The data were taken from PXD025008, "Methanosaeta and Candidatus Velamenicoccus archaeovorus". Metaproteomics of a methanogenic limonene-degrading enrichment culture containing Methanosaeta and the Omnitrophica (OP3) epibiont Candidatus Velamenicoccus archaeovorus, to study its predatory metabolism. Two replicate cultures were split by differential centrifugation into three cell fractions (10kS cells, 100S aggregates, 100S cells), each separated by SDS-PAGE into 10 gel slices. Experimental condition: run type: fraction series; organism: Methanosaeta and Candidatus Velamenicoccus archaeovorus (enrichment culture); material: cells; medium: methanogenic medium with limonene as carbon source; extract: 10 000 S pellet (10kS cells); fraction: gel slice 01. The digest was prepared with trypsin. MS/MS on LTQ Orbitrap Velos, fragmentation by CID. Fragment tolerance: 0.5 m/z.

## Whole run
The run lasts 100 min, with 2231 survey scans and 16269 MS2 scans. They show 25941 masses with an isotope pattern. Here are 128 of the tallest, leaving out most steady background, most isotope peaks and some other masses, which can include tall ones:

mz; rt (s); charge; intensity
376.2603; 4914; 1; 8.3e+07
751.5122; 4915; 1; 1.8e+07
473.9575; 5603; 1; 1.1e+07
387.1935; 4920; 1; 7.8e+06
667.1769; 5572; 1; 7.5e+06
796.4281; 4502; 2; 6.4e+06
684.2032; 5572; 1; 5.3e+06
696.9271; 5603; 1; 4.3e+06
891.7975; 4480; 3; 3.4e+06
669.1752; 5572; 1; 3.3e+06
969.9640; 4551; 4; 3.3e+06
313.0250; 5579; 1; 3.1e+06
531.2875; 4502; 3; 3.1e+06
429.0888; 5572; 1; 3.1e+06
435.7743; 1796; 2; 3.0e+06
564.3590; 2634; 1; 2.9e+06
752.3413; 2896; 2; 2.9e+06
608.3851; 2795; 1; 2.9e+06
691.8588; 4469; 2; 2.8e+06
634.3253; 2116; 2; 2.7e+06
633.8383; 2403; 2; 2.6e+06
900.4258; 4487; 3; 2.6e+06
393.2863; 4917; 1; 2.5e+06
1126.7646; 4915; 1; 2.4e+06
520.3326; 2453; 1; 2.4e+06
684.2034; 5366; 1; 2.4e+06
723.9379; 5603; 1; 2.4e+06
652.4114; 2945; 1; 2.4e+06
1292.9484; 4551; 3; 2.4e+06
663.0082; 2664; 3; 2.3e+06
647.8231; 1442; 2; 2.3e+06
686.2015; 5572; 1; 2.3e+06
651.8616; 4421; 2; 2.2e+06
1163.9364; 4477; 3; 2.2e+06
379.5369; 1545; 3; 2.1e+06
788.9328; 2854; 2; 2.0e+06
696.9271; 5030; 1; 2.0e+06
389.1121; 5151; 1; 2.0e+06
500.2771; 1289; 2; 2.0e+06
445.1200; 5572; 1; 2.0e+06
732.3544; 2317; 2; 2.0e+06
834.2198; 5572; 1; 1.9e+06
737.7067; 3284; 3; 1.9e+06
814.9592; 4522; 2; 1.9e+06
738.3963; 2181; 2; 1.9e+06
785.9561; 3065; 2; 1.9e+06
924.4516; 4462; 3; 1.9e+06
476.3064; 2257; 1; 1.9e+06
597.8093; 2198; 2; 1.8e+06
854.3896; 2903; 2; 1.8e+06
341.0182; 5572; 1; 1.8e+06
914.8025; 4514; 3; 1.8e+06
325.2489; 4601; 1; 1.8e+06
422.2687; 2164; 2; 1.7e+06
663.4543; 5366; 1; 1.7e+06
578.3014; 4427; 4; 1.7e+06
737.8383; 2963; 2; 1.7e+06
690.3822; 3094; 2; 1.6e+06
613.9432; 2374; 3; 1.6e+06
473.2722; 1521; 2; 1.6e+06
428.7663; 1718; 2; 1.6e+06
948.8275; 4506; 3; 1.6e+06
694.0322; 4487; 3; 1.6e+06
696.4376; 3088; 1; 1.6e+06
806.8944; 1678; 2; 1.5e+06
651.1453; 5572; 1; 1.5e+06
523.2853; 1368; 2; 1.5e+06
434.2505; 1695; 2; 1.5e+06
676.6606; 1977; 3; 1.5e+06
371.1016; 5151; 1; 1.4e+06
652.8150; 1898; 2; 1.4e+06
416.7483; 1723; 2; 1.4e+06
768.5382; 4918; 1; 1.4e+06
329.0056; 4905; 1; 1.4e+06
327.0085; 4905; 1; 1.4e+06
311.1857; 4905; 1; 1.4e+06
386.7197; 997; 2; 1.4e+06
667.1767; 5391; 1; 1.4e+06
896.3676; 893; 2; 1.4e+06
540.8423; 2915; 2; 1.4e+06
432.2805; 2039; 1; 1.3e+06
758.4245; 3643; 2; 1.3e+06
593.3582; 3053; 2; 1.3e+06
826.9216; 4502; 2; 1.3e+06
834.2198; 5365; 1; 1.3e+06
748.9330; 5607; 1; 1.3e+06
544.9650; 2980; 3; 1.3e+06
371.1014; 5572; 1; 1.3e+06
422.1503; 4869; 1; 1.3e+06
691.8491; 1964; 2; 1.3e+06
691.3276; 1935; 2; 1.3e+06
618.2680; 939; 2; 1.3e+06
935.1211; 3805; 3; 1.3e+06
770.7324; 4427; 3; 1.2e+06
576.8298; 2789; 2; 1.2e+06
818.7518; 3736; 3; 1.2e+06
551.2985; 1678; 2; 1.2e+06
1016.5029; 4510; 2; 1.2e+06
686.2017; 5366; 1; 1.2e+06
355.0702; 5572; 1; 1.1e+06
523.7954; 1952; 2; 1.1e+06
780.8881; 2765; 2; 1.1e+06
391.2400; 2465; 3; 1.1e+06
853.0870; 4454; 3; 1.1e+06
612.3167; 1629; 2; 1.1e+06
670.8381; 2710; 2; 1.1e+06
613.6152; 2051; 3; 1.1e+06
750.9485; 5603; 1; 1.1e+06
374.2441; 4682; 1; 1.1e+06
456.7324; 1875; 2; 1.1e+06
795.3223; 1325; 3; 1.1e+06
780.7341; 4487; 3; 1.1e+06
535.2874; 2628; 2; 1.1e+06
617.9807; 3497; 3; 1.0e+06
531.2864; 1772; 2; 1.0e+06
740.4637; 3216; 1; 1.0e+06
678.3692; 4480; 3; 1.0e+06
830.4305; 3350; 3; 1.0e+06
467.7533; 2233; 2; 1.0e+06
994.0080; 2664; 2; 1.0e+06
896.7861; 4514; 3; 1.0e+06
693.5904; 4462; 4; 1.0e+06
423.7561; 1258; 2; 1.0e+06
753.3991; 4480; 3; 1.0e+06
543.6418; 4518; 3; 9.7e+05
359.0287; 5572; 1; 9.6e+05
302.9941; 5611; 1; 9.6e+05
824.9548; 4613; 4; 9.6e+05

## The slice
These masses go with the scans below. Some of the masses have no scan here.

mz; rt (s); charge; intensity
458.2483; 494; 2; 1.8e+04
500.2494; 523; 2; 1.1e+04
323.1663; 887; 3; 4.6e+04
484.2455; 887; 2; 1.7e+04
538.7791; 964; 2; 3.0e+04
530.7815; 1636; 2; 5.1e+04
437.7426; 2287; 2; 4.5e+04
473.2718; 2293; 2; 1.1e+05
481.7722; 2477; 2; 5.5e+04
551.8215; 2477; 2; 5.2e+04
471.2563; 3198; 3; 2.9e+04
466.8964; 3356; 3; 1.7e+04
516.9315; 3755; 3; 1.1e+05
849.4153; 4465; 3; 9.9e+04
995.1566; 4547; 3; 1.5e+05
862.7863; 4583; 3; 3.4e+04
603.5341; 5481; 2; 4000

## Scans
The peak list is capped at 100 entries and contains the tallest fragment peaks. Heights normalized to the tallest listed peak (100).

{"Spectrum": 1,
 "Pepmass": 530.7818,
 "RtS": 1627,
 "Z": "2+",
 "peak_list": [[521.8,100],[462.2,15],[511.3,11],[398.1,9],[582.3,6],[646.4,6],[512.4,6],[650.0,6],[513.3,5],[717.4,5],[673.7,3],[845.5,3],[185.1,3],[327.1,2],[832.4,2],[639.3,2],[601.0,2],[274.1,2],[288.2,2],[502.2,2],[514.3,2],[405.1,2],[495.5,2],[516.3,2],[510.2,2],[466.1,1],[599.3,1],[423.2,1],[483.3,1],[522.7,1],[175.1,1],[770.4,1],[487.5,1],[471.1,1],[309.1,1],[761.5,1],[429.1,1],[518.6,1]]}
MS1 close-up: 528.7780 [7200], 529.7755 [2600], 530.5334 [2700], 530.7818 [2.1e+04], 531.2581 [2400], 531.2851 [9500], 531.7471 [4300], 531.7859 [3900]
Best hit: QSQALAGMVR
Certainty: 99%
Peak annotations:
- y1, 175.1
- y2, 274.1
- y4, 462.2
- y6, 646.4
- y7, 717.4
- y8, 845.5
- b6, 599.3
- b3-NH3, 327.1
- b4-NH3, 398.1
- b5-NH3, 511.3
- b6-NH3, 582.3
- b7-NH3, 639.3
- p-H2O++, 521.8

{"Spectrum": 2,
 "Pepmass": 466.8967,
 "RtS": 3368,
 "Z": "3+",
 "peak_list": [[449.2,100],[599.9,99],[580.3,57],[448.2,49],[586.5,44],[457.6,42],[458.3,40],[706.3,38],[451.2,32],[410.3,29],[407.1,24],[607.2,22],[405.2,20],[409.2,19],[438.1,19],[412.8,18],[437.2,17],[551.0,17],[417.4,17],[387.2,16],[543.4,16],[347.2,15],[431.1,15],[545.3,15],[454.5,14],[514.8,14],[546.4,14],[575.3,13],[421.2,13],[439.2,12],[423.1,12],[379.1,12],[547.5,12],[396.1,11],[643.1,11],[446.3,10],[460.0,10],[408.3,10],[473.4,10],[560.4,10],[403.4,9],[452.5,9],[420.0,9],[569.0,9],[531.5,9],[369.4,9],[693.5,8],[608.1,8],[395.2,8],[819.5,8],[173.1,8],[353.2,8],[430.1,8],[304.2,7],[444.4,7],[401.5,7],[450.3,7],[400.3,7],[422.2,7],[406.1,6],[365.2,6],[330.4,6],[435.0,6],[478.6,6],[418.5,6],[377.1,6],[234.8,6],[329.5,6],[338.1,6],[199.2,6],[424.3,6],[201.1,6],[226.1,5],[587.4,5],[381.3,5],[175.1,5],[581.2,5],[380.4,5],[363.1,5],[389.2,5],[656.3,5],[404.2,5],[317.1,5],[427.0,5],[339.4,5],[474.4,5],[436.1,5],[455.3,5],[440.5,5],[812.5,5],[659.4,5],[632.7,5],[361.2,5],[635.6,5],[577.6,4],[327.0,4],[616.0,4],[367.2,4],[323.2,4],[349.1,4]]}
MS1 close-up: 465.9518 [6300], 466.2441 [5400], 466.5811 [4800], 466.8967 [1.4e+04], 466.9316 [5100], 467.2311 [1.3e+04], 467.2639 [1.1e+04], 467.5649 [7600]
Best hit: KSMVEMLEFER
Certainty: 99%
Peak annotations:
- y1, 175.1
- y2, 304.2
- y3, 451.2
- y4, 580.3
- y5, 693.5
- y6++, 412.8
- b4, 446.3
- b5, 575.3
- b6, 706.3
- b7, 819.5
- b7++, 410.3
- b3 or y5++, 347.2
- y4 iso1, 581.2

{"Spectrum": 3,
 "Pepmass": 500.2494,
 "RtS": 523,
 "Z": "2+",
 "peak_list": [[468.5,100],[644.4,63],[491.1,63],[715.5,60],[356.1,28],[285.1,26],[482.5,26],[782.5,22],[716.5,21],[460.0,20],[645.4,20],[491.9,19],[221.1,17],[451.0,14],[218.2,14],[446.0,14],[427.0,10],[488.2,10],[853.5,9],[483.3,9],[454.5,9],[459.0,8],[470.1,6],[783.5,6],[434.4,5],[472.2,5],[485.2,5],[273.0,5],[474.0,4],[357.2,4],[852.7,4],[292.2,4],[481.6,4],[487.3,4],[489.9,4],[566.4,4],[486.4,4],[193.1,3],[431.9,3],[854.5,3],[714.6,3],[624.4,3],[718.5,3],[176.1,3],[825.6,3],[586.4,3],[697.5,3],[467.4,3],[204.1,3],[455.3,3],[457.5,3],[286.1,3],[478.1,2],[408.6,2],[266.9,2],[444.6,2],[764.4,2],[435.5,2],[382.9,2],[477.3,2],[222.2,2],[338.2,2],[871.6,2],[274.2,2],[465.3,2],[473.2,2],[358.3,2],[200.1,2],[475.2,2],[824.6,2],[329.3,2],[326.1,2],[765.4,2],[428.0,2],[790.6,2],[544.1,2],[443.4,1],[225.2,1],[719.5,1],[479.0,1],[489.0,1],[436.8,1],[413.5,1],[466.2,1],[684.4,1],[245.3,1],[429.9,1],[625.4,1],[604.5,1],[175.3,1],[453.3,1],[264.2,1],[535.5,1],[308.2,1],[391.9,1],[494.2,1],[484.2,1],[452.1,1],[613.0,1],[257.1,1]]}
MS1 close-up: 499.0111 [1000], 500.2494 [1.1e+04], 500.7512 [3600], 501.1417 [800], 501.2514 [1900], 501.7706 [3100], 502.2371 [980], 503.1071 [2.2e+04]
Best hit: M(ox)HAPISEAK
Certainty: 99%
Peak annotations:
- y2, 218.2
- y4, 434.4
- y6, 644.4
- y7, 715.5
- y8, 852.7
- y8++, 427.0
- b2, 285.1
- b3, 356.1
- b5, 566.4
- b7, 782.5
- b8, 853.5
- y7-H2O, 697.5
- b7-H2O, 764.4
- p-H2O++, 491.1
- b3 iso1, 357.2
- y4 iso1, 435.5
- y6 iso1, 645.4
- y7 iso1, 716.5
- b7 iso1, 783.5
- b8 iso1, 854.5

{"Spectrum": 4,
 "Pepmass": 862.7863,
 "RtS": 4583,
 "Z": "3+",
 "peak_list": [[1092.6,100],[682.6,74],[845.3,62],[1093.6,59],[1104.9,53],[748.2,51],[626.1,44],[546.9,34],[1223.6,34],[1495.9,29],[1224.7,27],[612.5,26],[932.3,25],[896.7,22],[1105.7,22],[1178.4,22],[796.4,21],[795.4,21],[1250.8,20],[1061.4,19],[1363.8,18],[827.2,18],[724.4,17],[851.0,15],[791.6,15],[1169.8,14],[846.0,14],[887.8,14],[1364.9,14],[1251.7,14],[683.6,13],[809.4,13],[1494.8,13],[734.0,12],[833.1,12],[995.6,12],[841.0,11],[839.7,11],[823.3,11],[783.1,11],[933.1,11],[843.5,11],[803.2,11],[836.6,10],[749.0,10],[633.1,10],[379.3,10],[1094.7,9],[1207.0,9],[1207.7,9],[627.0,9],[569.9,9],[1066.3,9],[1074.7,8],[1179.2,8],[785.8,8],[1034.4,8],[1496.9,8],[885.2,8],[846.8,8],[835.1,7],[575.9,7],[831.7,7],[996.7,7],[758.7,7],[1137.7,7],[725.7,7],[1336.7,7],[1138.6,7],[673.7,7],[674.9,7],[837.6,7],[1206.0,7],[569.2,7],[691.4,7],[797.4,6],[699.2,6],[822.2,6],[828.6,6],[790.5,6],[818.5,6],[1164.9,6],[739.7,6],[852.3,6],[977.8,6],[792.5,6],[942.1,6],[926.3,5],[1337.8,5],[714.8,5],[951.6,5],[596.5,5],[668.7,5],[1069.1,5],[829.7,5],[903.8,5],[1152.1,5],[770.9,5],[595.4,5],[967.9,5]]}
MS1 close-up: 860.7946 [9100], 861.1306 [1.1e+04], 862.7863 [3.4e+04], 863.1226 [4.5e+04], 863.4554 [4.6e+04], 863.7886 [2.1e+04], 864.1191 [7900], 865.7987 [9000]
Best hit: DVPEVLKGLDALIMPSIAEESFGR
Certainty: 99%
Peak annotations:
- y3, 379.3
- y5, 595.4
- y6, 724.4
- y7, 795.4
- y9, 995.6
- y10, 1092.6
- y10++, 546.9
- y11, 1223.6
- y11++, 612.5
- y12, 1336.7
- y13++, 725.7
- y22+++, 791.6
- b9, 951.6
- b11, 1137.7
- b12, 1250.8
- b12++, 626.1
- b13, 1363.8
- b13++, 682.6
- b14, 1494.8
- b14++, 748.2
- b15++, 796.4
- b17++, 896.7
- b18++, 932.3
- b20++, 1061.4
- b21++, 1104.9
- b22++, 1178.4
- b23++, 1207.0
- y15-H2O++, 809.4
- y10 iso1, 1093.6
- y11 iso1, 1224.7
- b12 iso1, 1251.7
- y12 iso1, 1337.8
- b13 iso1, 1364.9

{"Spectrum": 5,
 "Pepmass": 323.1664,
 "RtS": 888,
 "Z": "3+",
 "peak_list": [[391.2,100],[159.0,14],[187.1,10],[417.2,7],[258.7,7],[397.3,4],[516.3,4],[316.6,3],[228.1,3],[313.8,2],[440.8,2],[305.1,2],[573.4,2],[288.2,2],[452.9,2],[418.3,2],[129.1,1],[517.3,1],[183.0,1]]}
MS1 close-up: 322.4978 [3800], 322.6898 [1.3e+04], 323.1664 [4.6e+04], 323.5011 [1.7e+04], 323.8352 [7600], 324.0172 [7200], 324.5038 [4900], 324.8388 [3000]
Best hit: SVYDEAKR
Certainty: 90%
Peak annotations:
- y6++, 391.2
- y7++, 440.8
- b2, 187.1
- b7++, 397.3
- a2, 159.0

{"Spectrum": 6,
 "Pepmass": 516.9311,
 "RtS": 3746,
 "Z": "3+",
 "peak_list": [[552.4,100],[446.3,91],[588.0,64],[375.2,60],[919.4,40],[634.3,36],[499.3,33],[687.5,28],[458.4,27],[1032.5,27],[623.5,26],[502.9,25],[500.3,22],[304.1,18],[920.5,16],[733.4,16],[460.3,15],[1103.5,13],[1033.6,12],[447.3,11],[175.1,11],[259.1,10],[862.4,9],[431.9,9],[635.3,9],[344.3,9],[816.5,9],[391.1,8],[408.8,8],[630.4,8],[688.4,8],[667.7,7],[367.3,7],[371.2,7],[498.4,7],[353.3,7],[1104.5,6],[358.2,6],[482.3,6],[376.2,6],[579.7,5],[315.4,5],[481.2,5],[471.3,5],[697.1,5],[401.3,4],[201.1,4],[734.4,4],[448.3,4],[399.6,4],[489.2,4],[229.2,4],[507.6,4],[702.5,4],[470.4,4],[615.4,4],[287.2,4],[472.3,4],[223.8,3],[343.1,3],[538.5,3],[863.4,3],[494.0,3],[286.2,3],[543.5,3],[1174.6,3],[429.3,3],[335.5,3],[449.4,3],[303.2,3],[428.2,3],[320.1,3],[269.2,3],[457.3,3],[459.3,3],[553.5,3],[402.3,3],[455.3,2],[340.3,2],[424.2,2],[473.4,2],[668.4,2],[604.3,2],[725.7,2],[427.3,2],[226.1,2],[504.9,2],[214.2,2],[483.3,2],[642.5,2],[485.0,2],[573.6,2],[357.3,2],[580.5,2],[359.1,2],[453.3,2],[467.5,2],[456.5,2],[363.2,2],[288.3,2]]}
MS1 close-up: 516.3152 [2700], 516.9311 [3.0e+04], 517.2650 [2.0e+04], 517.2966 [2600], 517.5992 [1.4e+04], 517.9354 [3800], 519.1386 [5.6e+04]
Best hit: none found

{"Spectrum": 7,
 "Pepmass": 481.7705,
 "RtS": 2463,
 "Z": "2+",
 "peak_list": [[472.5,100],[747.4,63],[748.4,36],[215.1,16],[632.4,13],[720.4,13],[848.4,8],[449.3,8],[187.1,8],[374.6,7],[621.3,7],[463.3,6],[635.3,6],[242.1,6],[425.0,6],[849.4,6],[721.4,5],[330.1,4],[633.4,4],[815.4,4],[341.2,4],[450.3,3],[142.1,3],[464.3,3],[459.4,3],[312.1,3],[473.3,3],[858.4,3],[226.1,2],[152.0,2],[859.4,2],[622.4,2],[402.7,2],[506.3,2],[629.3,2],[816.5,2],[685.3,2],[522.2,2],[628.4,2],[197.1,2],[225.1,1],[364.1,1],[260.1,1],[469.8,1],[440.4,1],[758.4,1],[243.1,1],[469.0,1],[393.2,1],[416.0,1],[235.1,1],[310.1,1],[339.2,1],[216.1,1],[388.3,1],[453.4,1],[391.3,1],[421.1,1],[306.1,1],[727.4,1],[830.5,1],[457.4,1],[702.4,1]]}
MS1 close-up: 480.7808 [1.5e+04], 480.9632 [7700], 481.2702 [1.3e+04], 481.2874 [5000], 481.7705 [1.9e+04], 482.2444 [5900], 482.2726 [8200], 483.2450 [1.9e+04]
Best hit: LTDFPQLK isolated at M+1
Certainty: 85%
Other contenders: LTLEM(ox)LAR, probability 10%
Peak annotations (best match):
- y5, 632.4
- y6, 747.4
- y7, 848.4
- b2, 215.1
- b3, 330.1
- b7, 815.4
- y2-H2O, 242.1
- b3-H2O, 312.1
- a2, 187.1
- p-H2O++, 472.5
- y5 iso1, 633.4
- y6 iso1, 748.4
- b7 iso1, 816.5
- y7 iso1, 849.4

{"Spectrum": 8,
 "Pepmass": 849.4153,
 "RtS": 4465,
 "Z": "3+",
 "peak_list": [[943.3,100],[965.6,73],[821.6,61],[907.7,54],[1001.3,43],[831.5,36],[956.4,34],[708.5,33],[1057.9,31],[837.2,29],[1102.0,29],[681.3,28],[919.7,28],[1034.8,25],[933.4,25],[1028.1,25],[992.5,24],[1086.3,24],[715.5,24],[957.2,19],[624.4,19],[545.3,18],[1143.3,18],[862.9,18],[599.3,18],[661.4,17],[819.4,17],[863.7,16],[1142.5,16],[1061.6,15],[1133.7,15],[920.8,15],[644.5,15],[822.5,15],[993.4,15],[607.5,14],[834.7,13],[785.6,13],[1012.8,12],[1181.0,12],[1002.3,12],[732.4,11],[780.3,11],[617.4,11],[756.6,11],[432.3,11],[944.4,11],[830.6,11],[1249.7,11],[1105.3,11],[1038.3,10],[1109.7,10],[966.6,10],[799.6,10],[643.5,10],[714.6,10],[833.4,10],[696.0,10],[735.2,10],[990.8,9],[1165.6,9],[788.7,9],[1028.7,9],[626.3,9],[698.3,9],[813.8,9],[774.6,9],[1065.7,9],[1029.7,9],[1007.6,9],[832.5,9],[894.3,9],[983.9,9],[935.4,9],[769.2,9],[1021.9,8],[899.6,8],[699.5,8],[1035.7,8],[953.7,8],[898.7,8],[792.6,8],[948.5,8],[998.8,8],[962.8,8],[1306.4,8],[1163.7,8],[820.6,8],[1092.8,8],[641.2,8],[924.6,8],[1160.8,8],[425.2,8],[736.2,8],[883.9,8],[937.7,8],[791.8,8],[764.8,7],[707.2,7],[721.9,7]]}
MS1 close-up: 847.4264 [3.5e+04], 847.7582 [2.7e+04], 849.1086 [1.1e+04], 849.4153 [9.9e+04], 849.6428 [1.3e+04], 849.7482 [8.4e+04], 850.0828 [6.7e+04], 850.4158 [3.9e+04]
Best hit: SEISSIPQAGWYAFTGAVGGAASYR
Certainty: 90%
Peak annotations:
- y3, 425.2
- y6, 624.4
- y7, 681.3
- y8, 780.3
- y19++, 965.6
- y21++, 1065.7
- y23++, 1165.6
- b6, 617.4
- b17++, 883.9
- b18++, 933.4
- b20++, 990.8
- b22++, 1061.6
- b23++, 1105.3
- b6-H2O, 599.3
- b18-H2O++, 924.6
- y14++ or b13++, 696.0

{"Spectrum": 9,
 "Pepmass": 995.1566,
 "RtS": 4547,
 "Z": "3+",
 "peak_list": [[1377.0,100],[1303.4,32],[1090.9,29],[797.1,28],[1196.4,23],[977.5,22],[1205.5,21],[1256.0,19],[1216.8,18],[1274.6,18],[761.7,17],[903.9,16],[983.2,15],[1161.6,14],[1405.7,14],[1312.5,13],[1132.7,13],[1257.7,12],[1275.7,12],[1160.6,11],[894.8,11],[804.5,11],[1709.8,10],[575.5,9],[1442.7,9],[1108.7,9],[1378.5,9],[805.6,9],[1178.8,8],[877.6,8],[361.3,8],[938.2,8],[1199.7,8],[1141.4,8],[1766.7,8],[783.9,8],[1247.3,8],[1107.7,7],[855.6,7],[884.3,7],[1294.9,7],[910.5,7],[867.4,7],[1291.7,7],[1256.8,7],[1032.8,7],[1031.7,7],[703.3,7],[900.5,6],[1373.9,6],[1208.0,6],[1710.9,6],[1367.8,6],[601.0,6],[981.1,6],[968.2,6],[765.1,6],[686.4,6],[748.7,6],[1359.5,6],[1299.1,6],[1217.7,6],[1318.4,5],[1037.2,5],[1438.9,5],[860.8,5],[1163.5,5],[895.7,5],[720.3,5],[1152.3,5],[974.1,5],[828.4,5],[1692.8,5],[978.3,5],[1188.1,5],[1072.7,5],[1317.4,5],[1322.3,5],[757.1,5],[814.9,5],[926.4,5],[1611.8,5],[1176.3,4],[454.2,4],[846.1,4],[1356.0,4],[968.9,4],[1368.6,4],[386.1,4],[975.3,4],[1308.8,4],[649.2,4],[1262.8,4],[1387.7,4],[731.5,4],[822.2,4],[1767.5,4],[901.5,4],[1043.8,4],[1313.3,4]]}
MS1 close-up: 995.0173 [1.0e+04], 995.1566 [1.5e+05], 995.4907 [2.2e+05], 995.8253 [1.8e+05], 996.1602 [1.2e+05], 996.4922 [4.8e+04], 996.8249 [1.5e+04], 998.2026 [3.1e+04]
Best hit: YGLTVEDVETALM(ox)TAVGGENITQTIEGR
Certainty: 99%
Peak annotations:
- y3, 361.3
- y5, 575.5
- y6, 703.3
- y7, 804.5
- y9, 1031.7
- y10, 1160.6
- y12, 1274.6
- y16, 1692.8
- b12, 1291.7
- b16, 1709.8
- b16++, 855.6
- b21++, 1090.9
- b23++, 1205.5
- b24++, 1256.0
- b25++, 1312.5
- b26++, 1377.0
- y6-NH3, 686.4
- y8-NH3, 900.5
- y12-NH3, 1257.7
- y23-H2O++, 1216.8
- b15-H2O++, 797.1
- b25-H2O++, 1303.4
- y8-NH3 iso1, 901.5
- y12 iso1, 1275.7
- b16 iso1, 1710.9

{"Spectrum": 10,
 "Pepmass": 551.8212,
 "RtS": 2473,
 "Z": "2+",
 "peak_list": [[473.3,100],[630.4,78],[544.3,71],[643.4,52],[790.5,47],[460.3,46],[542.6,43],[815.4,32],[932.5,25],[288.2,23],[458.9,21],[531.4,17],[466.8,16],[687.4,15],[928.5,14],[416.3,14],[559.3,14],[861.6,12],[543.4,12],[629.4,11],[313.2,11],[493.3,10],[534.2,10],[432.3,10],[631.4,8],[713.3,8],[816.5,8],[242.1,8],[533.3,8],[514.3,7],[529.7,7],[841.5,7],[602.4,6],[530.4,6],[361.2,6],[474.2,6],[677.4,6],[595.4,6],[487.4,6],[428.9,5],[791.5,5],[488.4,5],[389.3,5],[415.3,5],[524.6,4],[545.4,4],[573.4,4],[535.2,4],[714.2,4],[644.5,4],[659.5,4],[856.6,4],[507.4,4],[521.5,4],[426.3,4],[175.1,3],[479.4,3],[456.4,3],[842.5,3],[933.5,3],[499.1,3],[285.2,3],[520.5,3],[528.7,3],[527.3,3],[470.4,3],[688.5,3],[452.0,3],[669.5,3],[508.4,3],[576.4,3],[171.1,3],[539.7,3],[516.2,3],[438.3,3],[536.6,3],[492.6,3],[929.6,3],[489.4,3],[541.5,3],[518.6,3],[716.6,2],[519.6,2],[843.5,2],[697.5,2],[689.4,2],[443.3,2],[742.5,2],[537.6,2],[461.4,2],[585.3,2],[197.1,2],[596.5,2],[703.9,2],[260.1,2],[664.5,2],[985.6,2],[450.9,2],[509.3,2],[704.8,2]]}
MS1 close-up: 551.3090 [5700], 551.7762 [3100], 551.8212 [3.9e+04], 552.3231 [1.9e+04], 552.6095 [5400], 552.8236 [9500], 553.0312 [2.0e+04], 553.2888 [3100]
Best hit: AVAAFVAGQLR
Certainty: 99%
Peak annotations:
- y1, 175.1
- y2, 288.2
- y3, 416.3
- y4, 473.3
- y5, 544.3
- y6, 643.4
- y7, 790.5
- y8, 861.6
- y9, 932.5
- y9++, 466.8
- b2, 171.1
- b4, 313.2
- b5, 460.3
- b6, 559.3
- b7, 630.4
- b8, 687.4
- b9, 815.4
- b10, 928.5
- y5-NH3, 527.3
- a4, 285.2
- a5, 432.3
- a6, 531.4
- p-H2O++, 542.6
- b5 iso1, 461.4
- y4 iso1, 474.2
- y5 iso1, 545.4
- b7 iso1, 631.4
- y6 iso1, 644.5
- b8 iso1, 688.5
- y7 iso1, 791.5
- b9 iso1, 816.5
- b10 iso1, 929.6
- y9 iso1, 933.5

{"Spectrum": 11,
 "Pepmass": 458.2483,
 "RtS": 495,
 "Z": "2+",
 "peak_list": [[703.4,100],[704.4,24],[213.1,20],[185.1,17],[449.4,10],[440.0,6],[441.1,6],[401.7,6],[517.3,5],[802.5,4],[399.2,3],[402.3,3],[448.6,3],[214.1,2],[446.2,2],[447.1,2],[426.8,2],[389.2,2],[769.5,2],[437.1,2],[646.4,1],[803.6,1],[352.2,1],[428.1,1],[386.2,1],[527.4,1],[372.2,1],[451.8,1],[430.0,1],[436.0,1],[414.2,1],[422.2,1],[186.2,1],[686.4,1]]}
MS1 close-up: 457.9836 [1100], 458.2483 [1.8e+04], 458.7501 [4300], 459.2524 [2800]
Best hit: IVGEQNQK
Certainty: 99%
Peak annotations:
- y4, 517.3
- y6, 703.4
- y7, 802.5
- y7++, 401.7
- b2, 213.1
- b4, 399.2
- a2, 185.1
- p-H2O++, 449.4
- y6 iso1, 704.4
- y7 iso1, 803.6

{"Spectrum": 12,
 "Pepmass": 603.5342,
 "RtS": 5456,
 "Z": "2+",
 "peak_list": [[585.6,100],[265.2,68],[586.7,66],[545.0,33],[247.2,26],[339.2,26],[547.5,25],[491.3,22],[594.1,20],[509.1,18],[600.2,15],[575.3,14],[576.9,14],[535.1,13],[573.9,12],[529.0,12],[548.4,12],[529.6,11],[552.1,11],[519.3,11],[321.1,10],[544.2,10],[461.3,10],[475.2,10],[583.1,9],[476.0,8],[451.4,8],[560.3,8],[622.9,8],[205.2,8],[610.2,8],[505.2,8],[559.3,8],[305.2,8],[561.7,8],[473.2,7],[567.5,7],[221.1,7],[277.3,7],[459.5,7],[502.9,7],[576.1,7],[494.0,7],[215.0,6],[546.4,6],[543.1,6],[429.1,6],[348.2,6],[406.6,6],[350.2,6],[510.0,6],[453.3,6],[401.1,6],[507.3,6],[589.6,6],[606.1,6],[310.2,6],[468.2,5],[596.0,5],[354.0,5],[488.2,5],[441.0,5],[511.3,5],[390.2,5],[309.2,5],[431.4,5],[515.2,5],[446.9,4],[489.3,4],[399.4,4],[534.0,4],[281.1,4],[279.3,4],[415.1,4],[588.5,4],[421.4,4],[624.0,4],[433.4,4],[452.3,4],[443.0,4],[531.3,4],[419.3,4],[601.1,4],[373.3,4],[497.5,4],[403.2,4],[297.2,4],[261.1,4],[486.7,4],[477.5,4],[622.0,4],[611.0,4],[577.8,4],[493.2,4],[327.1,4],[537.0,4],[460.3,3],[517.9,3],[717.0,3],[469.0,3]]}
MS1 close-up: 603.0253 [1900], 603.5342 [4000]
Best hit: no peptide assigned

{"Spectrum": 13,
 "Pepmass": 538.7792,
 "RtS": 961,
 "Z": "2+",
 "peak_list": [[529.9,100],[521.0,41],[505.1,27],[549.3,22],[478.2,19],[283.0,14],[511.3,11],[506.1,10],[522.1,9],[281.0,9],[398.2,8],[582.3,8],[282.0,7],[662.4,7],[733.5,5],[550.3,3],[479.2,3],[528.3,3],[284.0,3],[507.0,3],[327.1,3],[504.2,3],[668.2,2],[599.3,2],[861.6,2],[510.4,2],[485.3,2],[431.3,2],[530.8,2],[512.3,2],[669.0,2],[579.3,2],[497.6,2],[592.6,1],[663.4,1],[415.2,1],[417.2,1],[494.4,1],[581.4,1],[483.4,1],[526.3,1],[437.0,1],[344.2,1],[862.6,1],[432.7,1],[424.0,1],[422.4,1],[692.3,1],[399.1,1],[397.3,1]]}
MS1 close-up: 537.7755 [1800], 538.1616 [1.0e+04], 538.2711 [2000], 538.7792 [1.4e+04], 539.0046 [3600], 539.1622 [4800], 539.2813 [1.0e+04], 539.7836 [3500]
Compared with scan 1, the neutral mass is about 15.99 Da heavier. Shared peaks include scan 1's b6. Shifted by that mass: that scan's y4 to 478.2, y6 to 662.4, y7 to 733.5, y8 to 861.6.
Best hit: QSQALAGM(ox)VR
Certainty: 99%
Peak annotations:
- y4, 478.2
- y5, 549.3
- y6, 662.4
- y7, 733.5
- y8, 861.6
- y8++, 431.3
- b5, 528.3
- b6, 599.3
- b3-NH3, 327.1
- b4-NH3, 398.2
- b5-H2O, 510.4
- b5-NH3, 511.3
- b6-NH3, 582.3
- p-H2O++, 529.9
- b4-NH3 iso1, 399.1
- y4 iso1, 479.2
- b5-NH3 iso1, 512.3
- y5 iso1, 550.3
- y6 iso1, 663.4
- y8 iso1, 862.6

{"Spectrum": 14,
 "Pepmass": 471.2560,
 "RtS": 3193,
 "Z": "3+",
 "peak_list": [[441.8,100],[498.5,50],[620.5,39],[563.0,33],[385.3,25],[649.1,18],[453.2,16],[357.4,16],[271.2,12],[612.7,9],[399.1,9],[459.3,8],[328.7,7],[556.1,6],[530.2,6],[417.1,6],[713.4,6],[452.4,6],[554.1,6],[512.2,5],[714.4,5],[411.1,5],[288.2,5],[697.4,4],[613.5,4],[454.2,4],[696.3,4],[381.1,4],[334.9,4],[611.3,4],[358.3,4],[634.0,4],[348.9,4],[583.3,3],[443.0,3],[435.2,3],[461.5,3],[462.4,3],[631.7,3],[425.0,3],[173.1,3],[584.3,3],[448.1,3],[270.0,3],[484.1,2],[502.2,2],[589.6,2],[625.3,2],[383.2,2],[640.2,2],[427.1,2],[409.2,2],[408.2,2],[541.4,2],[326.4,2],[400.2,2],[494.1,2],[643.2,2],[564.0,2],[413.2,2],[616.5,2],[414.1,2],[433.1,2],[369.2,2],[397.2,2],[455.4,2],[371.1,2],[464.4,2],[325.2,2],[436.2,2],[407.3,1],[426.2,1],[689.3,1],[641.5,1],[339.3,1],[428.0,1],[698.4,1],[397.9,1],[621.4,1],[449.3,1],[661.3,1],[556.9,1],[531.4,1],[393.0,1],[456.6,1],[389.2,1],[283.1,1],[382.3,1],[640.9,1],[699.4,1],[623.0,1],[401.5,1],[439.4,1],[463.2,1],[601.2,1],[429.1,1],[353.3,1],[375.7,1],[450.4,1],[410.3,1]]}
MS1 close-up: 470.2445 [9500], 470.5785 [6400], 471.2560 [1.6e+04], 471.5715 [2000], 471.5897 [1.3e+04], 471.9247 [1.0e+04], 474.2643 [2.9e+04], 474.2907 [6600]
Best hit: N(deam)GDEILIDLPRR
Certainty: 98%
Peak annotations:
- y6++, 385.3
- y7++, 441.8
- y8++, 498.5
- y9++, 563.0
- y10++, 620.5
- y11++, 649.1
- b2, 173.1
- b3, 288.2
- b4, 417.1
- b5, 530.2
- b4-H2O, 399.1
- y4++ or b3-NH3, 271.2
- b5 iso1, 531.4

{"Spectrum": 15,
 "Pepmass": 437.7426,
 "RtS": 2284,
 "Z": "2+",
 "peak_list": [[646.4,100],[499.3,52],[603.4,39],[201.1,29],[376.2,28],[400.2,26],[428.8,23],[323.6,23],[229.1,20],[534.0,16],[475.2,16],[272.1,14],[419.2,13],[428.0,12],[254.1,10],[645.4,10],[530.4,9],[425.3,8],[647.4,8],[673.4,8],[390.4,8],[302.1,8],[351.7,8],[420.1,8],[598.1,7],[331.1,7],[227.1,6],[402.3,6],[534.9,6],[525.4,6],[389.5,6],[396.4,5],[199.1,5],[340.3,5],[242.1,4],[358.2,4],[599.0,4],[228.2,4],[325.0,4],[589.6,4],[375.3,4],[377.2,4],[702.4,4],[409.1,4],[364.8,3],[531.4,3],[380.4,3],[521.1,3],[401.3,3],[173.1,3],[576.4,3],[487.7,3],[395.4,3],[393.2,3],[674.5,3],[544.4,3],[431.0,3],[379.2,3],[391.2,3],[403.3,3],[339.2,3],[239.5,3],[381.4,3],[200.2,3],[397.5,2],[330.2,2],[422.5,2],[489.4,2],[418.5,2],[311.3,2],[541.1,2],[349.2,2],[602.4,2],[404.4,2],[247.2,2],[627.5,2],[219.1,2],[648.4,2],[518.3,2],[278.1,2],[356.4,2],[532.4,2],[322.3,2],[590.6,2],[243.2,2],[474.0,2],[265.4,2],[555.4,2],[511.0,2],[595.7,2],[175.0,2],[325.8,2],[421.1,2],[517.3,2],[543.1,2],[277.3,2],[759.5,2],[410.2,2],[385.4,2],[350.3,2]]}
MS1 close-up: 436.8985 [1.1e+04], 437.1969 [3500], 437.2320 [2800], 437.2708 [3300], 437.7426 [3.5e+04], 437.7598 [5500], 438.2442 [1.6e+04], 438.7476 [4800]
Best hit: DLFVQPR
Certainty: 90%
Peak annotations:
- y2, 272.1
- y3, 400.2
- y4, 499.3
- y5, 646.4
- y5++, 323.6
- b2, 229.1
- b3, 376.2
- b4, 475.2
- b5, 603.4
- y2-H2O, 254.1
- b3-H2O, 358.2
- a2, 201.1
- p-H2O++, 428.8
- b3 iso1, 377.2
- y3 iso1, 401.3
- y5 iso1, 647.4

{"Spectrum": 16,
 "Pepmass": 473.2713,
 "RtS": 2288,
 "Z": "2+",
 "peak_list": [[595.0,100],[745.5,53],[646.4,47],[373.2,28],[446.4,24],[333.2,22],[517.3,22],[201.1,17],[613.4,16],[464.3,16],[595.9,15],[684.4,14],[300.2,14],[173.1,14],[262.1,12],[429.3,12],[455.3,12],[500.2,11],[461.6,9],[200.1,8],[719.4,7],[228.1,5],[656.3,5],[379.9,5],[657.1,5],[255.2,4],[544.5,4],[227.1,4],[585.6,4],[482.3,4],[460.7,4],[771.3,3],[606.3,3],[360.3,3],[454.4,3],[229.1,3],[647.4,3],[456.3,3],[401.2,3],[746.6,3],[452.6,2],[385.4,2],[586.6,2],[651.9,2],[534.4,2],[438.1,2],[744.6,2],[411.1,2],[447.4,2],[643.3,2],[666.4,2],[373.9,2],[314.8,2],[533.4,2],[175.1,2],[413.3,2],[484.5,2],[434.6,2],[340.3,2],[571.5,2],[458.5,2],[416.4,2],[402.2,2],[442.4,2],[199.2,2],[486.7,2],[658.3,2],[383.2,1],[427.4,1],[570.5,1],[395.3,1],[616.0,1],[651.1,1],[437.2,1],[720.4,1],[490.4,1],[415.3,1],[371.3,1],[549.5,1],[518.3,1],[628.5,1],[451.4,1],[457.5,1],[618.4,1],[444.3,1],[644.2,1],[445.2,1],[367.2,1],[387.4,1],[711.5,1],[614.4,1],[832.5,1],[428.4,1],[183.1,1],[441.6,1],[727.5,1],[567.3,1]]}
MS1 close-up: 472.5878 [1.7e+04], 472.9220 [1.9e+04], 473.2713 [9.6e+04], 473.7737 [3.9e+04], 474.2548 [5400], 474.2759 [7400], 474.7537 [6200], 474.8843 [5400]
Best hit: SLVEAIASR
Certainty: 99%
Peak annotations:
- y2, 262.1
- y3, 333.2
- y4, 446.4
- y5, 517.3
- y6, 646.4
- y7, 745.5
- y7++, 373.2
- b2, 201.1
- b3, 300.2
- b4, 429.3
- b5, 500.2
- b6, 613.4
- b7, 684.4
- b8, 771.3
- b4-H2O, 411.1
- b5-H2O, 482.3
- a2, 173.1
- a4, 401.2
- p-H2O++, 464.3
- y4 iso1, 447.4
- y5 iso1, 518.3
- b6 iso1, 614.4
- y6 iso1, 647.4
- y7 iso1, 746.6

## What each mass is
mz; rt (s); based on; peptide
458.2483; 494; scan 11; IVGEQNQK
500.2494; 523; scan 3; M(ox)HAPISEAK
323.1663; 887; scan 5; SVYDEAKR
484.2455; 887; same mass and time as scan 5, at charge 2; SVYDEAKR
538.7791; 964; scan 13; QSQALAGM(ox)VR
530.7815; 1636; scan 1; QSQALAGMVR
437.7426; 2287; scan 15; DLFVQPR
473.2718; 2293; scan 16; SLVEAIASR
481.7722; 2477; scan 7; LTDFPQLK isolated at M+1
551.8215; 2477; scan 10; AVAAFVAGQLR
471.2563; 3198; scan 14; N(deam)GDEILIDLPRR
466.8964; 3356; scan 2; KSMVEMLEFER
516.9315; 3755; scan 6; unlabelled
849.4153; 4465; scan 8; SEISSIPQAGWYAFTGAVGGAASYR
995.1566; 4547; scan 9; YGLTVEDVETALM(ox)TAVGGENITQTIEGR
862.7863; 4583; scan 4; DVPEVLKGLDALIMPSIAEESFGR
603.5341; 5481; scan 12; unlabelled